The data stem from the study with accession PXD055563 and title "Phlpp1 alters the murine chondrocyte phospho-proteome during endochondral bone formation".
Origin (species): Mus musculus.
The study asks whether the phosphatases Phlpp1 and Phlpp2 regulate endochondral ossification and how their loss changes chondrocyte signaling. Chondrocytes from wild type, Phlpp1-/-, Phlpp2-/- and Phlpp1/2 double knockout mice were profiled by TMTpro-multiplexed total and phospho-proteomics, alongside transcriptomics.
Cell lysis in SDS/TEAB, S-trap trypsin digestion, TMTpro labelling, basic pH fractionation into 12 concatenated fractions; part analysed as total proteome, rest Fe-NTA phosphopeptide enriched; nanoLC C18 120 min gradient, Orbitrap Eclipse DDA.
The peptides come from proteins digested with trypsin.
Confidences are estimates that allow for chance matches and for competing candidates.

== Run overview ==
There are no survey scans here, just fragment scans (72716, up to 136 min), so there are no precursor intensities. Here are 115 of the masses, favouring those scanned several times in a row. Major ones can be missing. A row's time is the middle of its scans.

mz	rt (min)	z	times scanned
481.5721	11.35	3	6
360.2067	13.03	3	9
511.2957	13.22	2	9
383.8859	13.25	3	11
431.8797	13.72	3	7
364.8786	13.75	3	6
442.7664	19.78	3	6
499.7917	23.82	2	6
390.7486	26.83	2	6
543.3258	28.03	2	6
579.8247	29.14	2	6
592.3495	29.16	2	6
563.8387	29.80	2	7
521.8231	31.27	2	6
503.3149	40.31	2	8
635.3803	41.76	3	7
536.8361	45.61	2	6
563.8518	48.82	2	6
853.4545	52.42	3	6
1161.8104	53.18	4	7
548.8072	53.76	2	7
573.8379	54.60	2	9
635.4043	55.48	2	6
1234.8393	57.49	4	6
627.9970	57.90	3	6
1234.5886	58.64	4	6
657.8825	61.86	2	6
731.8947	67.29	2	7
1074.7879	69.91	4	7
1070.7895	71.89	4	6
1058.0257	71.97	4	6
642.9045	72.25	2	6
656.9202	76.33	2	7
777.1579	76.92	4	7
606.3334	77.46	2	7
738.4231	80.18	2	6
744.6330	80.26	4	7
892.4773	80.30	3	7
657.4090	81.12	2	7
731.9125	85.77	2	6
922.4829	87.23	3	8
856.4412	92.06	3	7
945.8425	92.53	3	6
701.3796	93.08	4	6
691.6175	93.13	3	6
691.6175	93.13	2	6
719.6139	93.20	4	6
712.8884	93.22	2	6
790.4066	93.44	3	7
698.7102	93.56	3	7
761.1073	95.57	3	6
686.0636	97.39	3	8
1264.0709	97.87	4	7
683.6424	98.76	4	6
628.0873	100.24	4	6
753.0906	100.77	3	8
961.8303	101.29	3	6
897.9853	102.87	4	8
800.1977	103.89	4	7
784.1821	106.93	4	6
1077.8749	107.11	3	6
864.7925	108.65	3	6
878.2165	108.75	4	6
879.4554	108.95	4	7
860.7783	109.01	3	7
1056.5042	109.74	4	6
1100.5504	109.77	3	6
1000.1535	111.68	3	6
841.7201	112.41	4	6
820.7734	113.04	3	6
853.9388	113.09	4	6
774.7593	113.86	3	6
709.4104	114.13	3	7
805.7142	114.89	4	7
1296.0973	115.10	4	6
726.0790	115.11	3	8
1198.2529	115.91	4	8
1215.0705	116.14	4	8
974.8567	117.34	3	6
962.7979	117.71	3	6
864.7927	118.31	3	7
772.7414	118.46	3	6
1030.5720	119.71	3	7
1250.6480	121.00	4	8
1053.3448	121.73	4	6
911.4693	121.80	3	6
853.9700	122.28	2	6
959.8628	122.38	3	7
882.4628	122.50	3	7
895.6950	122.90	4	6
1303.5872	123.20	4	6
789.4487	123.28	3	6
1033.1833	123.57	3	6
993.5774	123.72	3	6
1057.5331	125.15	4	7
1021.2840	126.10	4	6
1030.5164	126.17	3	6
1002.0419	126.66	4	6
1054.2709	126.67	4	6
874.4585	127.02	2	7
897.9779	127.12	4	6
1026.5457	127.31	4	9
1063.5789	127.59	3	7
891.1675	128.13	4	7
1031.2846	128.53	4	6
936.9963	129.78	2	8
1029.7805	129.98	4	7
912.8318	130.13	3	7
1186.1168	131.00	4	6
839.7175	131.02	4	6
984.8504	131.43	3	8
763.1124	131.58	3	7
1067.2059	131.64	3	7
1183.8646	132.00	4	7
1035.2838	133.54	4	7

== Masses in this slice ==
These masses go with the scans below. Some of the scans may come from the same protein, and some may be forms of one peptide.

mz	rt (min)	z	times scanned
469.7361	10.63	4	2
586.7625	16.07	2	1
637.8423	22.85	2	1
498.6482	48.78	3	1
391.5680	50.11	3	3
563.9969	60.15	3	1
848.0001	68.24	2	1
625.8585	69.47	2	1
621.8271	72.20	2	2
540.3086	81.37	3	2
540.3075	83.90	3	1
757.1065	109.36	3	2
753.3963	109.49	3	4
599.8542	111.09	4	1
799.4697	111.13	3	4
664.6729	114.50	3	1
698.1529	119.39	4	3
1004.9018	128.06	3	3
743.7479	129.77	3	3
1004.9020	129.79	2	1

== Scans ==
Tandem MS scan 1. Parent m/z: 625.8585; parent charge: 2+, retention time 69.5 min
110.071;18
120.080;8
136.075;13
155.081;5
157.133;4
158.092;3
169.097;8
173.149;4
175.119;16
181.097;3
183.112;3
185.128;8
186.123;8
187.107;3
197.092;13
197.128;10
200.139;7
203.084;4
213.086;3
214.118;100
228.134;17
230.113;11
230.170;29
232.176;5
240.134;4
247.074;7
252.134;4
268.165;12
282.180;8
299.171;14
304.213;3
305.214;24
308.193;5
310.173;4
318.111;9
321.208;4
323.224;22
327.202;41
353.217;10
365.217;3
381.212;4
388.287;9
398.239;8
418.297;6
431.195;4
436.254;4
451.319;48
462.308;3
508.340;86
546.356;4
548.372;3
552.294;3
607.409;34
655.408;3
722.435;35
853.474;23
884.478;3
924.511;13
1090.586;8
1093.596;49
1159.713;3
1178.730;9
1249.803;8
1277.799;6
Peptide call: VNLAMDVGK[+304.2071] - 99%
Fragment matches:
  157.133 internal LA-CO
  185.128 internal LA
  186.123 a2
  197.092 b2-NH3
  200.139 internal NL-CO
  203.084 internal AM
  214.118 b2
  228.134 internal NL
  247.074 internal MD
  299.171 internal NLA
  305.214 whole tag
  310.173 b3-NH3
  318.111 internal AMD
  327.202 b3
  381.212 b4-NH3
  398.239 b4
  431.195 internal LAMD
  451.319 y1
  508.340 y2
  607.409 y3
  722.435 y4
  853.474 y5
  924.511 y6

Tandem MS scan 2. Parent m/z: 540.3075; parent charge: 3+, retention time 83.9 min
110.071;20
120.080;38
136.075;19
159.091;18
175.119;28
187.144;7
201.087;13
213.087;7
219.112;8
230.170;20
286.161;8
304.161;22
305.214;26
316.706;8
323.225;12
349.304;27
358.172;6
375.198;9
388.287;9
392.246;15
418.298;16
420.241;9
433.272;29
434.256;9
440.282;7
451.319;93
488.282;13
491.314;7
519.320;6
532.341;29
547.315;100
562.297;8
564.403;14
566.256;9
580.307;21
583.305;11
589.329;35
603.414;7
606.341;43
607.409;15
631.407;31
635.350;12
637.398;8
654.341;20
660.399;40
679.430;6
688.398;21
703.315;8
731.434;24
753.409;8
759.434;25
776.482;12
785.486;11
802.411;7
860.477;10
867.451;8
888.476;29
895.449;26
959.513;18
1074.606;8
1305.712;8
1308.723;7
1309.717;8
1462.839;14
Peptide call: [+304.2071]-QNLAEAVTLAER - 99%
Fragment matches:
  175.119 y1
  286.161 y5-H2O++
  304.161 y2
  305.214 whole tag
  358.172 y3-NH3
  375.198 y3
  433.272 b1
  488.282 y4
  519.320 a2
  547.315 b2
  589.329 y5
  660.399 b3
  688.398 y6
  731.434 b4
  759.434 y7
  860.477 b5
  888.476 y8
  959.513 y9

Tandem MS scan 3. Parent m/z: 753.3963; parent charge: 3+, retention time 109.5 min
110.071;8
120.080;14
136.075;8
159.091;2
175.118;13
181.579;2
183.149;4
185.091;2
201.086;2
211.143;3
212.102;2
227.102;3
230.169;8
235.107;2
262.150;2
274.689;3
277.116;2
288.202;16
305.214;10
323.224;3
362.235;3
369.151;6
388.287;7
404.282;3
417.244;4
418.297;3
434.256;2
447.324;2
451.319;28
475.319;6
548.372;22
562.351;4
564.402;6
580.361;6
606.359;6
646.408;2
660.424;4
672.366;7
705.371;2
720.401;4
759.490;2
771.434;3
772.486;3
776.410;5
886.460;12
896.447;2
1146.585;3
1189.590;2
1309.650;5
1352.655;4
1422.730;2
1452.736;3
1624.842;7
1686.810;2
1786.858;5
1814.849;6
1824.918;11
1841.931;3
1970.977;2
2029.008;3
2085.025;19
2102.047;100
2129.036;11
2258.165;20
Peptide call: unassigned

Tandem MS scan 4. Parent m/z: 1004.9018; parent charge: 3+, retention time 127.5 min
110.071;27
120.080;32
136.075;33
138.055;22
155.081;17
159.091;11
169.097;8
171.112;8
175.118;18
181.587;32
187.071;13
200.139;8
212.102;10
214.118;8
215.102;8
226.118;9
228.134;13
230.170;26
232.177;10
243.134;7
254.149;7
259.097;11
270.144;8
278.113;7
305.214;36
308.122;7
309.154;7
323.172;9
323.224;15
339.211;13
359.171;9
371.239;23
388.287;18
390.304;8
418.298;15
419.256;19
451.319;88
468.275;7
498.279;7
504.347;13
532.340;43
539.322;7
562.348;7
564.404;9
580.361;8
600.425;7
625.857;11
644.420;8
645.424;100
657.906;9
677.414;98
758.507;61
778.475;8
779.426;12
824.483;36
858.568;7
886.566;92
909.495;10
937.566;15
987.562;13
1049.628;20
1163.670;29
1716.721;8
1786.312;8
Peptide call: [+304.2071]-NLLLQYNSGEELAVNIIFPEK[+304.2071] - 99%
Fragment matches:
  120.080 immonium F
  136.075 immonium Y
  171.112 internal AV
  187.071 internal GE
  200.139 internal NI-CO
  214.118 internal VN
  228.134 internal NI
  243.134 internal EL
  278.113 internal YN
  305.214 whole tag
  339.211 y3++
  419.256 b1
  451.319 y1
  504.347 a2
  532.340 b2
  562.348 y2-H2O
  580.361 y2
  645.424 b3
  677.414 y3
  758.507 b4
  824.483 y4
  858.568 a5
  886.566 b5
  937.566 y5
  1049.628 b6
  1163.670 b7

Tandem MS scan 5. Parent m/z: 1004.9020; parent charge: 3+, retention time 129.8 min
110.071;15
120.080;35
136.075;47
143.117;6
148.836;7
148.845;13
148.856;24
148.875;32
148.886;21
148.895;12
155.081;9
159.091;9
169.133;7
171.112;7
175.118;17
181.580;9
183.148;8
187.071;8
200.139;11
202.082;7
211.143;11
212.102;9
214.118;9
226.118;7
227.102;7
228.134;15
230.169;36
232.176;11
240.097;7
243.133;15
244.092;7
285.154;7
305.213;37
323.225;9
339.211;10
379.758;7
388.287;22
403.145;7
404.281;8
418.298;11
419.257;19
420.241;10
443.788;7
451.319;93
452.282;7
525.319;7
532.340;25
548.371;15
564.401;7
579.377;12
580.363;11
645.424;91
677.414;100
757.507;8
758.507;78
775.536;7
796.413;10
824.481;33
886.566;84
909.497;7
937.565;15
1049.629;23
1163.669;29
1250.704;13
Same precursor as scan 4, but 2 min later. The peaks in common include scan 4's b6, b7, y1, y2, y3, y3++, y4 and y5.
Peptide call: [+304.2071]-NLLLQYNSGEELAVNIIFPEK[+304.2071] - 99%
Fragment matches:
  120.080 immonium F
  136.075 immonium Y
  143.117 internal AV-CO
  171.112 internal AV
  187.071 internal GE
  200.139 internal NI-CO
  202.082 internal NS
  214.118 internal VN
  227.102 internal PE
  228.134 internal NI
  243.133 internal EL
  285.154 internal AVN
  305.213 whole tag
  339.211 y3++
  403.145 internal SGEE
  419.257 b1
  451.319 y1
  532.340 b2
  580.363 y2
  645.424 b3
  677.414 y3
  758.507 b4
  824.481 y4
  886.566 b5
  937.565 y5
  1049.629 b6
  1163.669 b7
  1250.704 b8

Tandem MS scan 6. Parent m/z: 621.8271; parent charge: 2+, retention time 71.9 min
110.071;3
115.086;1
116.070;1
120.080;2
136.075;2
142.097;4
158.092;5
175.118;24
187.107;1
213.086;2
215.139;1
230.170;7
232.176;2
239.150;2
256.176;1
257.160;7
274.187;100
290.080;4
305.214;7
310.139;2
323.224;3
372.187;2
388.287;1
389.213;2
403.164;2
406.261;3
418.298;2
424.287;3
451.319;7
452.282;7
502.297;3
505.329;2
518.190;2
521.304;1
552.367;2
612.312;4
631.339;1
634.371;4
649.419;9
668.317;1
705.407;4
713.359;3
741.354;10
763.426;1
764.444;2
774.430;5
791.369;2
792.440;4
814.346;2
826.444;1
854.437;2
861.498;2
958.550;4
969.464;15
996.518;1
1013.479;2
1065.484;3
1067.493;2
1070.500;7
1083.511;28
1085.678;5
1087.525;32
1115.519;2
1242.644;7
Peptide call: [+304.2071]-FC[+57.0215]EIDVR - 99%
Fragment matches:
  120.080 immonium F
  158.092 y1-NH3
  175.118 y1
  256.176 y2-H2O
  257.160 y2-NH3
  274.187 y2
  290.080 internal C[+57.0215]E
  305.214 whole tag
  372.187 y3-NH3
  389.213 y3
  403.164 internal C[+57.0215]EI
  424.287 a1
  452.282 b1
  502.297 y4
  518.190 internal C[+57.0215]EID
  612.312 b2
  631.339 y5
  713.359 a3
  741.354 b3
  791.369 y6
  826.444 a4
  854.437 b4
  969.464 b5
  1242.644 precursor

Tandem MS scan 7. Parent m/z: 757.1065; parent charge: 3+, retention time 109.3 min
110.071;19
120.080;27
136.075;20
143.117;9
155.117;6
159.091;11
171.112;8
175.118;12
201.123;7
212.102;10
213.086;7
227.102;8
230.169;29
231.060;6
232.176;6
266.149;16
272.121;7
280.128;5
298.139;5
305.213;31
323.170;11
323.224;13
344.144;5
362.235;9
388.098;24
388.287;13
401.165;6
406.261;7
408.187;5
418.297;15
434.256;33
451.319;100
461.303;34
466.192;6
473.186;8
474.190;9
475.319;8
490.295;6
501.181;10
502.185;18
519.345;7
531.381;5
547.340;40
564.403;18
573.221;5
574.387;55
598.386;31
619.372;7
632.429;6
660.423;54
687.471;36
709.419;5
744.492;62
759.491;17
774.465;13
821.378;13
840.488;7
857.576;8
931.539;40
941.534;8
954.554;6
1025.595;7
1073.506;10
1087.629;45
Peptide call: [+304.2071]-GVLLGIDDLQTNQFK[+304.2071] - 99%
Fragment matches:
  120.080 immonium F
  305.213 whole tag
  344.144 internal IDD
  362.235 b1
  401.165 internal GIDD
  451.319 y1
  461.303 b2
  574.387 b3
  598.386 y2
  687.471 b4
  709.419 y3-NH3
  744.492 b5
  840.488 y4
  857.576 b6
  941.534 y5
  1087.629 b8

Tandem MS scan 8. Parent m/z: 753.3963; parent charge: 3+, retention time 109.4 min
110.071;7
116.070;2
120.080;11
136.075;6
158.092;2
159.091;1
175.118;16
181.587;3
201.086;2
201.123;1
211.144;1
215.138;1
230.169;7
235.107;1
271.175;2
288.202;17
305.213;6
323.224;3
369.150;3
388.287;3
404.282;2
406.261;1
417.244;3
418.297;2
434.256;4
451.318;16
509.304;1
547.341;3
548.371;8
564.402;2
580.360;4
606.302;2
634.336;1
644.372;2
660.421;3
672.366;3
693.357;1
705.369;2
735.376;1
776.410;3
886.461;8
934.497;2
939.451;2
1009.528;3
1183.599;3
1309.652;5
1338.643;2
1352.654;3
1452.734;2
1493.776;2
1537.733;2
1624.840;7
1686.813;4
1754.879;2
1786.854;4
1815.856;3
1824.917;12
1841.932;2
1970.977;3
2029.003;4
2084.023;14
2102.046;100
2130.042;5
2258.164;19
Peptide call: unassigned

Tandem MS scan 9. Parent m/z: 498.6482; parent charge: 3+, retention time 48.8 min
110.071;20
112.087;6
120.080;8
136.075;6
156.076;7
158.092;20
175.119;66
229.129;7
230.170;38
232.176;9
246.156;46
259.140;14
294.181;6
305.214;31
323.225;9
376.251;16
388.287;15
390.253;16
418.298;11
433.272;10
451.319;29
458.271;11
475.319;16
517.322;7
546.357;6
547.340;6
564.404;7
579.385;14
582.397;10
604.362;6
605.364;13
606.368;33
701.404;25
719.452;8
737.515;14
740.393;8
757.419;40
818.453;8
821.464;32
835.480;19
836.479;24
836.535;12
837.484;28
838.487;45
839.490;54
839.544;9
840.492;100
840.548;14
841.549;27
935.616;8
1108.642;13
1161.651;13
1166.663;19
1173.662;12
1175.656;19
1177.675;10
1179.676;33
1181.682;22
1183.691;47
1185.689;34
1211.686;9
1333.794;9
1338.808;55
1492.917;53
Peptide call: [+304.2071]-K[+304.2071]PTIAEAR - 98%
Fragment matches:
  112.087 immonium R-NH3
  158.092 y1-NH3
  175.119 y1
  229.129 y2-NH3
  246.156 y2
  305.214 whole tag
  737.515 b1
  740.393 y7-NH3
  757.419 y7
  935.616 b3

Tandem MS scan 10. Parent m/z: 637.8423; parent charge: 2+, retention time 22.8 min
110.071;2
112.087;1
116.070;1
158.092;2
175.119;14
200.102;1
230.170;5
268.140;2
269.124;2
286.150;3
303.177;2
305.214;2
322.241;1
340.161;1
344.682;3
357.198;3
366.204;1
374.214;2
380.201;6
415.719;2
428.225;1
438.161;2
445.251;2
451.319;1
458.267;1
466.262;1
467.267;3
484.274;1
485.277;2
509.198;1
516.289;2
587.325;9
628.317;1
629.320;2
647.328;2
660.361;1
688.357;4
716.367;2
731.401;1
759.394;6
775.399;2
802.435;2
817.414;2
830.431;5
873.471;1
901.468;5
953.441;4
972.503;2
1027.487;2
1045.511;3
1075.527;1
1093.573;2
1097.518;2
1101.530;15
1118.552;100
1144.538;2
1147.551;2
Peptide call: [+304.2071]-H[+15.9949]TEAAAAQR - 90%
Fragment matches:
  110.071 immonium H
  112.087 immonium R-NH3
  158.092 y1-NH3
  175.119 y1
  286.150 y2-NH3
  303.177 y2
  305.214 whole tag
  374.214 y3
  380.201 b4++
  415.719 b5++
  428.225 y4-NH3
  445.251 y4
  458.267 b1
  516.289 y5
  587.325 y6
  660.361 a3
  688.357 b3
  716.367 y7
  731.401 a4
  759.394 b4
  802.435 a5
  817.414 y8
  830.431 b5
  873.471 a6
  901.468 b6
  972.503 b7

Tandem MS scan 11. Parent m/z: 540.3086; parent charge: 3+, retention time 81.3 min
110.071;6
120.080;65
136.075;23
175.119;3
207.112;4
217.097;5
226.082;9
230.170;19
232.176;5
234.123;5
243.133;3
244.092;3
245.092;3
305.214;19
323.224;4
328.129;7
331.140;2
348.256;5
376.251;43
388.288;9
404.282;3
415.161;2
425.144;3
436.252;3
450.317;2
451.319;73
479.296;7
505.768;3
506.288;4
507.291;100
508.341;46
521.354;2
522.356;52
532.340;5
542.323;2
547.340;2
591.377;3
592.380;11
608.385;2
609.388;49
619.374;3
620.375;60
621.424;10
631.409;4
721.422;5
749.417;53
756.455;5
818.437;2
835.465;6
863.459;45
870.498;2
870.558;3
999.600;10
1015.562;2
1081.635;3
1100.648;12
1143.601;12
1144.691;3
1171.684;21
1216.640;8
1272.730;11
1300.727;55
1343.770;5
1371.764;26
Peptide call: [+304.2071]-AMIENFSAK[+304.2071] - 99%
Fragment matches:
  120.080 immonium F
  226.082 internal EN-H2O
  243.133 internal IE
  244.092 internal EN
  305.214 whole tag
  348.256 a1
  376.251 b1
  451.319 y1
  479.296 a2
  507.291 b2
  522.356 y2
  591.377 y3-H2O
  592.380 a3
  609.388 y3
  620.375 b3
  721.422 a4
  749.417 b4
  756.455 y4
  835.465 a5
  863.459 b5
  870.498 y5

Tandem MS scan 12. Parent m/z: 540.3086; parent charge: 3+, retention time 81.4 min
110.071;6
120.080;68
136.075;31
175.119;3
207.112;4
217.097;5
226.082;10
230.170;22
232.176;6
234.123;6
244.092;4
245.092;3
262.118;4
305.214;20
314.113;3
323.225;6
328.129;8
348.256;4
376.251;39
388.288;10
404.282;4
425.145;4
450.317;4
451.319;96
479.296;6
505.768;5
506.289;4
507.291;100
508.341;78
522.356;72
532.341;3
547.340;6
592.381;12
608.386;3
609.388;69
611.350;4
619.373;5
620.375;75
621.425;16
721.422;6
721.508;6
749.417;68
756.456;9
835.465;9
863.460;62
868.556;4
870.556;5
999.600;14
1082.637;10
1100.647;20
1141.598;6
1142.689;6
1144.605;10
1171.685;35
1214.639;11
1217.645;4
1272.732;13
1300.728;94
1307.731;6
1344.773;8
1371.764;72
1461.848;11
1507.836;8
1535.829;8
Same precursor as scan 11 and at about the same time. The peaks in common include that scan's b2, b3, b4, b5, y1, y2, y3 and y4.
Peptide call: [+304.2071]-AMIENFSAK[+304.2071] - 99%
Fragment matches:
  120.080 immonium F
  226.082 internal EN-H2O
  234.123 internal NF-CO
  244.092 internal EN
  262.118 internal NF
  305.214 whole tag
  348.256 a1
  376.251 b1
  451.319 y1
  479.296 a2
  507.291 b2
  522.356 y2
  592.381 a3
  609.388 y3
  620.375 b3
  721.422 a4
  749.417 b4
  756.456 y4
  835.465 a5
  863.460 b5

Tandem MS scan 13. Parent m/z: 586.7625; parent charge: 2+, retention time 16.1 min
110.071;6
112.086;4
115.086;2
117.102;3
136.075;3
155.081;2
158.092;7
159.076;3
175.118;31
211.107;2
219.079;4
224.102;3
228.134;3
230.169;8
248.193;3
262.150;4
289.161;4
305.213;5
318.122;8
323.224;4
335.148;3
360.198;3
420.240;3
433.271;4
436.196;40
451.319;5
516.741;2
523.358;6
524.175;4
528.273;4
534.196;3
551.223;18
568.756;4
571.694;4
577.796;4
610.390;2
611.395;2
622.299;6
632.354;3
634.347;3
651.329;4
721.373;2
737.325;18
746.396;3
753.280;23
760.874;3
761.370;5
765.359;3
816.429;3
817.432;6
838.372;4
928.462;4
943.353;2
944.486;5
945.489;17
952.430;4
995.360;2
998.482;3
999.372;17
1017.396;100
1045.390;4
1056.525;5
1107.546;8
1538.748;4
Peptide call: [+304.2071]-DSDDTC[+57.0215]R - 98%
Fragment matches:
  112.086 immonium R-NH3
  158.092 y1-NH3
  175.118 y1
  305.213 whole tag
  318.122 y2-NH3
  335.148 y2
  420.240 b1
  436.196 y3
  534.196 y4-NH3
  551.223 y4
  622.299 b3
  737.325 b4
  753.280 y6
  838.372 b5

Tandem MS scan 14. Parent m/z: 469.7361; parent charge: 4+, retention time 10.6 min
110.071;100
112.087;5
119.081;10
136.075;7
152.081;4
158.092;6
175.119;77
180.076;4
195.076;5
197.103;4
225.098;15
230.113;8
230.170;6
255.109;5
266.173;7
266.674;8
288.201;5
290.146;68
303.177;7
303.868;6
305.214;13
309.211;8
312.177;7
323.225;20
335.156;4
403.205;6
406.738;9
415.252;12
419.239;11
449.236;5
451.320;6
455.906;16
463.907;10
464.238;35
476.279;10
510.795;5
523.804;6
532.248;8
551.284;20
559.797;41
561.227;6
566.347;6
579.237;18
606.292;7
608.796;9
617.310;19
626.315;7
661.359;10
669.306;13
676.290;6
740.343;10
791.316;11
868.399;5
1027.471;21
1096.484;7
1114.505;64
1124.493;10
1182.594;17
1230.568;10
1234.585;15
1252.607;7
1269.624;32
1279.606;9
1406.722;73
Peptide call: [+304.2071]-TQASQSTQAHENNR - 90%
Fragment matches:
  110.071 immonium H
  112.087 immonium R-NH3
  158.092 y1-NH3
  175.119 y1
  305.214 whole tag
  335.156 y5++
  403.205 y3
  532.248 y4
  669.306 y5
  740.343 y6
  868.399 y7

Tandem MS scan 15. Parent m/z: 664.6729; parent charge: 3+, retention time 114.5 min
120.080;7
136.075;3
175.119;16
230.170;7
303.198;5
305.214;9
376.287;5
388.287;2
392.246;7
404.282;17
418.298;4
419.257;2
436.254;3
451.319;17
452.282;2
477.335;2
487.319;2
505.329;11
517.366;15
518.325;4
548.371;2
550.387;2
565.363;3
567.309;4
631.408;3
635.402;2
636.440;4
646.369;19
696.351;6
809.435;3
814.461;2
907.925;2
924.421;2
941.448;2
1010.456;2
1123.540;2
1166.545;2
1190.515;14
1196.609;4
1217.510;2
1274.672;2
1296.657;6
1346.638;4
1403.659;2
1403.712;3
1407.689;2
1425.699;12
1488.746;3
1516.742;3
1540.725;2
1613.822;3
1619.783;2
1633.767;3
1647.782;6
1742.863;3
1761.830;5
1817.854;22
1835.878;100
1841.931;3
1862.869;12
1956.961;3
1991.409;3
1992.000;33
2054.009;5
Peptide call: [+304.2071]-FDEILEASDGIMVAR, carrying a sodium ion in place of a proton (+21.982 Da) at an undetermined site - 90%
Fragment matches:
  120.080 immonium F
  175.119 y1
  305.214 whole tag
  452.282 b1
  567.309 b2
  646.369 y6
  696.351 b3
  809.435 b4
  1166.545 y11-NH3
  1296.657 y12
  1346.638 b9
  1403.659 b10
  1407.689 y13-H2O
  1425.699 y13
  1488.746 a11
  1516.742 b11
  1540.725 y14
  1619.783 a12
  1647.782 b12
  1992.000 precursor

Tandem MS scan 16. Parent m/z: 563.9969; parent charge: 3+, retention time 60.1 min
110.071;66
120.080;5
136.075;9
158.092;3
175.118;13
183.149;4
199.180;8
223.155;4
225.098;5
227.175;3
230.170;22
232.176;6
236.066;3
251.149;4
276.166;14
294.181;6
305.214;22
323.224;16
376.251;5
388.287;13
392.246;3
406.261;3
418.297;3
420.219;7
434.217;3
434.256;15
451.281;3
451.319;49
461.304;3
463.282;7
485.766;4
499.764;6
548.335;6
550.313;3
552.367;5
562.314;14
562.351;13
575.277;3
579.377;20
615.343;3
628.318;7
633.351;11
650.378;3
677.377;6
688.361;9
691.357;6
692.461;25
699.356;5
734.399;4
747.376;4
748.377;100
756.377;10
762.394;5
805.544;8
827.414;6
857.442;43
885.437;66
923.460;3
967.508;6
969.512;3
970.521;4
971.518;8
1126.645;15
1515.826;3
Peptide call: [+304.2071]-EQADHLLQK[+304.2071] - 99%
Fragment matches:
  110.071 immonium H
  199.180 internal LL-CO
  223.155 internal HL-CO
  227.175 internal LL
  251.149 internal HL
  305.214 whole tag
  406.261 a1
  434.217 b5-H2O++
  434.256 b1
  451.319 y1
  499.764 b6++
  562.314 b2
  562.351 y2-NH3
  579.377 y2
  615.343 b3-H2O
  633.351 b3
  692.461 y3
  748.377 b4
  805.544 y4
  857.442 a5
  885.437 b5

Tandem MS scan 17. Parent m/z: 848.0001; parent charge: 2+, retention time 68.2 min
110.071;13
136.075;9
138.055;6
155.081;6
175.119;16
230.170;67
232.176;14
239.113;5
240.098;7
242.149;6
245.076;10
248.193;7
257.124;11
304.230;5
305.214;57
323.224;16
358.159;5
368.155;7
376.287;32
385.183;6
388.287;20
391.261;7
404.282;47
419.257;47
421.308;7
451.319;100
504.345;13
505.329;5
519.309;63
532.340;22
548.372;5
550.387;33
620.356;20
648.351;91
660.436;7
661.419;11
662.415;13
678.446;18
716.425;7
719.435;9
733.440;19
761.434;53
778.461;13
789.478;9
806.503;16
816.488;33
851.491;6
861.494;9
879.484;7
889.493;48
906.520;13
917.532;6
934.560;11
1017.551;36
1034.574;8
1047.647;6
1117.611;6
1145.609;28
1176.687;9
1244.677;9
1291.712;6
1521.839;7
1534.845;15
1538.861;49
Peptide call: [+304.2071]-VDELQQQVK[+304.2071] - 99%
Fragment matches:
  242.149 internal LQ
  245.076 internal DE
  257.124 internal QQ
  305.214 whole tag
  358.159 internal DEL
  376.287 a1
  385.183 internal QQQ
  404.282 b1
  451.319 y1
  519.309 b2
  550.387 y2
  620.356 a3
  648.351 b3
  660.436 y3-H2O
  661.419 y3-NH3
  678.446 y3
  733.440 a4
  761.434 b4
  789.478 y4-NH3
  806.503 y4
  861.494 a5
  889.493 b5
  917.532 y5-NH3
  934.560 y5
  1017.551 b6
  1047.647 y6
  1117.611 a7
  1145.609 b7
  1176.687 y7
  1244.677 b8
  1291.712 y8

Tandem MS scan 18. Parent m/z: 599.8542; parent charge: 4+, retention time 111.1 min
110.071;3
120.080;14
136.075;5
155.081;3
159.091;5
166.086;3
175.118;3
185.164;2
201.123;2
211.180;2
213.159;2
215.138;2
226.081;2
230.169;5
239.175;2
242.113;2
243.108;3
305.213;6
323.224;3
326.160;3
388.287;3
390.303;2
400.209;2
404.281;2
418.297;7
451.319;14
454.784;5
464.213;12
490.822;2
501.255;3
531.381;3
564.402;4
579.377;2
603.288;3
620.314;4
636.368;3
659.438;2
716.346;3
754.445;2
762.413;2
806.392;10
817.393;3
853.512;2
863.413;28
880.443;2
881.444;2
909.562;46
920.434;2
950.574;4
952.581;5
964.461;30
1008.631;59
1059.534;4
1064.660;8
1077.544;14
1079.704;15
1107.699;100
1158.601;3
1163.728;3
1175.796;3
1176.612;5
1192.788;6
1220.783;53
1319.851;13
Peptide call: [+304.2071]-K[+304.2071]GDVVIVLTGWRPGSGF - 99%
Fragment matches:
  120.080 immonium F
  155.081 internal PG
  159.091 immonium W
  166.086 y1
  185.164 internal VI-CO
  213.159 internal VI
  215.138 internal LT
  242.113 internal PGS
  305.213 whole tag
  400.209 internal GWR
  464.213 y5
  501.255 internal TGWR
  603.288 y6-NH3
  620.314 y6
  806.392 y7
  863.413 y8
  909.562 b3
  964.461 y9
  1008.631 b4
  1059.534 y10-H2O
  1077.544 y10
  1079.704 a5
  1107.699 b5
  1158.601 y11-H2O
  1176.612 y11
  1192.788 a6
  1220.783 b6
  1319.851 b7

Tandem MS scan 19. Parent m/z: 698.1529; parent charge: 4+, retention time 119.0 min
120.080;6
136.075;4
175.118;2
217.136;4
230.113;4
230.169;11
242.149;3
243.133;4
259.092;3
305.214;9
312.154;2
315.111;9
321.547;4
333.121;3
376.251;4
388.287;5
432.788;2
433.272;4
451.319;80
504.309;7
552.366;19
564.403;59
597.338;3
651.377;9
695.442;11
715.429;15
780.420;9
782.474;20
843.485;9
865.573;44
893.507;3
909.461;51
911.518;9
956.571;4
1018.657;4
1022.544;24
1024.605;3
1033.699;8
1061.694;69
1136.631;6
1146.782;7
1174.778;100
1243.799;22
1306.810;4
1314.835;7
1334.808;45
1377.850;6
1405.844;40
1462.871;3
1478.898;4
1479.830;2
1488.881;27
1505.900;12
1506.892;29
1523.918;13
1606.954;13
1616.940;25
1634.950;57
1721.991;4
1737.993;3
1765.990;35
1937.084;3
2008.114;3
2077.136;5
Peptide call: [+304.2071]-AGK[+304.2071]PVIC[+57.0215]ATQMLESMIK[+304.2071] - 99%
Fragment matches:
  230.113 internal TQ
  243.133 internal LE
  305.214 whole tag
  315.111 internal C[+57.0215]AT-H2O
  333.121 internal C[+57.0215]AT
  376.251 b1
  433.272 b2
  451.319 y1
  564.403 y2
  695.442 y3
  782.474 y4
  865.573 b3
  893.507 y5-H2O
  911.518 y5
  1024.605 y6
  1033.699 a5
  1061.694 b5
  1146.782 a6
  1174.778 b6
  1306.810 a7
  1334.808 b7
  1377.850 a8
  1405.844 b8
  1478.898 a9
  1488.881 b9-H2O
  1506.892 b9
  1606.954 a10
  1616.940 b10-H2O
  1634.950 b10
  1737.993 a11
  1765.990 b11
  2008.114 b13
  2077.136 b14-H2O
Likely interfering peptide: [+304.2071]-QAFEEIILQYTK[+304.2071] (3+, m/z 697.74): b2 504.309, y2 552.366, b3 651.377, y3 715.429, b4 780.420, y4 843.485, b5 909.461, y5 956.571, b6 1022.544

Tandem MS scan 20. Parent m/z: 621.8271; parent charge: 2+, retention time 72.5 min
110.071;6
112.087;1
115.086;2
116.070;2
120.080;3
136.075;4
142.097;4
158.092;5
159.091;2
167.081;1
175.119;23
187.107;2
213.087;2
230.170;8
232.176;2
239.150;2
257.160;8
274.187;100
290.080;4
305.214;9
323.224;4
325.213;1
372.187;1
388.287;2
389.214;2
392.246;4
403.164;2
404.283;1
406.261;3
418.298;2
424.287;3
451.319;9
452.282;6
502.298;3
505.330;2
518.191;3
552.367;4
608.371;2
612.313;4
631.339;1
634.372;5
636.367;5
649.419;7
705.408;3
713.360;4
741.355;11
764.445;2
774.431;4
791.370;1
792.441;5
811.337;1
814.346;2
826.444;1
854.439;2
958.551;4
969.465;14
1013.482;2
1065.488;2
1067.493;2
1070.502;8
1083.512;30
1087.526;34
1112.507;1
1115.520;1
Same precursor as scan 6. Recurring here: scan 6's b4, b5, y1, y2, y3, y4, y5 and y6.
Peptide call: [+304.2071]-FC[+57.0215]EIDVR - 99%
Fragment matches:
  112.087 immonium R-NH3
  120.080 immonium F
  158.092 y1-NH3
  175.119 y1
  257.160 y2-NH3
  274.187 y2
  290.080 internal C[+57.0215]E
  305.214 whole tag
  372.187 y3-NH3
  389.214 y3
  403.164 internal C[+57.0215]EI
  424.287 a1
  452.282 b1
  502.298 y4
  518.191 internal C[+57.0215]EID
  612.313 b2
  631.339 y5
  713.360 a3
  741.355 b3
  791.370 y6
  826.444 a4
  854.439 b4
  969.465 b5

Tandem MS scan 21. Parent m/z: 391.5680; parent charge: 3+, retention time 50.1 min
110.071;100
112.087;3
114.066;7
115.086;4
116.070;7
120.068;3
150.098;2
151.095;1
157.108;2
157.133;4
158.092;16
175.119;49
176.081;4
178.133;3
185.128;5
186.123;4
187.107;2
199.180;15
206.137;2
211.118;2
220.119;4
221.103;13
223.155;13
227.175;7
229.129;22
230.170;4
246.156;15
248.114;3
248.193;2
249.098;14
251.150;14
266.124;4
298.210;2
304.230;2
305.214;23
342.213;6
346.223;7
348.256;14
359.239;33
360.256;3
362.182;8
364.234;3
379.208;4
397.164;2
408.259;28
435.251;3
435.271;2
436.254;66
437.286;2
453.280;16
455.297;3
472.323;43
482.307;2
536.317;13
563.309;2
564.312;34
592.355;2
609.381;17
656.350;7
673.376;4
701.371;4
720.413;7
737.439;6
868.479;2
Peptide call: [+304.2071]-MQHLIAR - 99%
Fragment matches:
  110.071 immonium H
  112.087 immonium R-NH3
  157.108 y1-H2O
  157.133 internal IA-CO
  158.092 y1-NH3
  175.119 y1
  185.128 internal IA
  199.180 internal LI-CO
  223.155 internal HL-CO
  227.175 internal LI
  229.129 y2-NH3
  246.156 y2
  251.150 internal HL
  266.124 internal QH
  298.210 internal LIA
  305.214 whole tag
  342.213 y3-NH3
  359.239 y3
  364.234 internal HLI
  379.208 internal QHL
  408.259 a1
  435.271 internal HLIA
  436.254 b1
  455.297 y4-NH3
  472.323 y4
  536.317 a2
  564.312 b2
  592.355 y5-NH3
  609.381 y5
  673.376 a3
  701.371 b3
  720.413 y6-NH3
  737.439 y6

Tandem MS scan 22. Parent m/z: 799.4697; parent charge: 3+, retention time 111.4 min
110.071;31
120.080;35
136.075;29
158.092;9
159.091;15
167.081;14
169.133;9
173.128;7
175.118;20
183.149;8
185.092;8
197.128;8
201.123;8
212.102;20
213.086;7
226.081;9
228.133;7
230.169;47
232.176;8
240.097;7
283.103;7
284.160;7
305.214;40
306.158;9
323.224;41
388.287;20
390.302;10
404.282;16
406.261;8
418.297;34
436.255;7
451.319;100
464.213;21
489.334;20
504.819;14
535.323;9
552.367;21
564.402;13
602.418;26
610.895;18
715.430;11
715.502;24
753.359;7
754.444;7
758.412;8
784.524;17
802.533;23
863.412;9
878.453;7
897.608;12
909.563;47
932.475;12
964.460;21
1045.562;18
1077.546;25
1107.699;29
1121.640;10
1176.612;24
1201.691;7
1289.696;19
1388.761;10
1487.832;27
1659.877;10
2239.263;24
The same neutral mass as scan 18, in a different charge state and at about the same time. The peaks in common include scan 18's b3, b5, y5, y8, y9, y10 and y11.
Peptide call: [+304.2071]-K[+304.2071]GDVVIVLTGWRPGSGF - 99%
Fragment matches:
  120.080 immonium F
  159.091 immonium W
  305.214 whole tag
  464.213 y5
  504.819 b4++
  610.895 b6++
  863.412 y8
  909.563 b3
  964.460 y9
  1077.546 y10
  1107.699 b5
  1176.612 y11
  1289.696 y12
  1388.761 y13
  1487.832 y14
  1659.877 y16

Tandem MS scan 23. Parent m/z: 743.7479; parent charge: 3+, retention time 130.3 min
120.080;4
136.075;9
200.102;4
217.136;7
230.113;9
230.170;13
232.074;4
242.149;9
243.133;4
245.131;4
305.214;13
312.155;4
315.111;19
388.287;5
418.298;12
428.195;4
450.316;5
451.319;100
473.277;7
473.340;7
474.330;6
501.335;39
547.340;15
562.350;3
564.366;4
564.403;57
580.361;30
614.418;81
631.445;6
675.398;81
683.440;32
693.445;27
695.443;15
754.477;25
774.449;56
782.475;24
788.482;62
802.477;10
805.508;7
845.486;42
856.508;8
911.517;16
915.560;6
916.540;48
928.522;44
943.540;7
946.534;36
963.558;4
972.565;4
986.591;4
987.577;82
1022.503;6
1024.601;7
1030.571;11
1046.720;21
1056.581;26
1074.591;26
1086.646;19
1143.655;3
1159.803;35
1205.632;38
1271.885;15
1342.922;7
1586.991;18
Compared with scan 19, the neutral mass is about 560.36 Da lighter. Recurring here: that scan's y1, y2, y3, y4, y5 and y6. Shifted by that mass: scan 19's b5 to 501.335 (b2 here), b6 to 614.418 (b3 here), b7 to 774.449 (b4 here), b8 to 845.486 (b5 here), b9 to 946.534 (b6 here).
Peptide call: [+304.2071]-PVIC[+57.0215]ATQMLESMIK[+304.2071] - 99%
Fragment matches:
  217.136 internal ML-CO
  230.113 internal TQ
  232.074 internal C[+57.0215]A
  243.133 internal LE
  245.131 internal ML
  305.214 whole tag
  451.319 y1
  473.340 a2
  501.335 b2
  564.403 y2
  614.418 b3
  695.443 y3
  774.449 b4
  782.475 y4
  845.486 b5
  911.517 y5
  928.522 b6-H2O
  946.534 b6
  1024.601 y6
  1056.581 b7-H2O
  1074.591 b7
  1205.632 b8

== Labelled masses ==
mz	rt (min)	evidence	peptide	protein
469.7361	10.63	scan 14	[+304.2071]-TQASQSTQAHENNR	Coro7
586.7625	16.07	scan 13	[+304.2071]-DSDDTC[+57.0215]R	Setd2
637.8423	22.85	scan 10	[+304.2071]-H[+15.9949]TEAAAAQR	Hnrnpd
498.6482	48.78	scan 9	[+304.2071]-K[+304.2071]PTIAEAR	Cep170b
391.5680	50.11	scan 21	[+304.2071]-MQHLIAR	Pkm
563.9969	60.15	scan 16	[+304.2071]-EQADHLLQK[+304.2071]	Setd2
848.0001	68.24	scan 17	[+304.2071]-VDELQQQVK[+304.2071]	Golga5
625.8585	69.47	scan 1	VNLAMDVGK[+304.2071]	Pkm
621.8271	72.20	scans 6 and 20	[+304.2071]-FC[+57.0215]EIDVR	Dlk1
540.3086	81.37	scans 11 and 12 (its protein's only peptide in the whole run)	[+304.2071]-AMIENFSAK[+304.2071]	Naa12 (rests on one peptide)
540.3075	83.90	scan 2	[+304.2071]-QNLAEAVTLAER	Golga5
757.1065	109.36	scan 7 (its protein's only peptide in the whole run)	[+304.2071]-GVLLGIDDLQTNQFK[+304.2071]	Iqgap2 (rests on one peptide)
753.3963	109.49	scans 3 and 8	unknown	-
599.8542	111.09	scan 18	[+304.2071]-K[+304.2071]GDVVIVLTGWRPGSGF	Pkm
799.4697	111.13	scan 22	[+304.2071]-K[+304.2071]GDVVIVLTGWRPGSGF	Pkm
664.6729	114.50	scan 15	[+304.2071]-FDEILEASDGIMVAR with a sodium ion in place of a proton (+21.982 Da); the site is not settled	Pkm
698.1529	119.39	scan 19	[+304.2071]-AGK[+304.2071]PVIC[+57.0215]ATQMLESMIK[+304.2071]	Pkm
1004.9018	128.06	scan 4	[+304.2071]-NLLLQYNSGEELAVNIIFPEK[+304.2071]	Dlk1
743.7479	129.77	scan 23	[+304.2071]-PVIC[+57.0215]ATQMLESMIK[+304.2071]	Pkm
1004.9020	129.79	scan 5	[+304.2071]-NLLLQYNSGEELAVNIIFPEK[+304.2071]	Dlk1

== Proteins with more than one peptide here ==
- Scans 1, 15, 18, 19, 21, 22 and 23: 6 peptides of Pyruvate kinase PKM (Pkm, P52480). These scans cover residues 280-294, 320-336, 377-383, 490-498 and 505-521 of its 531 residues.
- Scans 2 and 17: 2 peptides of Golgin subfamily A member 5 (Golga5, Q9QYE6). These scans cover residues 385-396 and 405-413 of its 729 residues.
- Scans 4, 5, 6 and 20: 2 peptides of Protein delta homolog 1 (Dlk1, Q09163). These scans cover residues 84-90 and 350-370 of its 385 residues.
- Scans 13 and 16: 2 peptides of Histone-lysine N-methyltransferase SETD2 (Setd2, E9Q5F9). These scans cover residues 274-282 and 730-736 of its 2537 residues.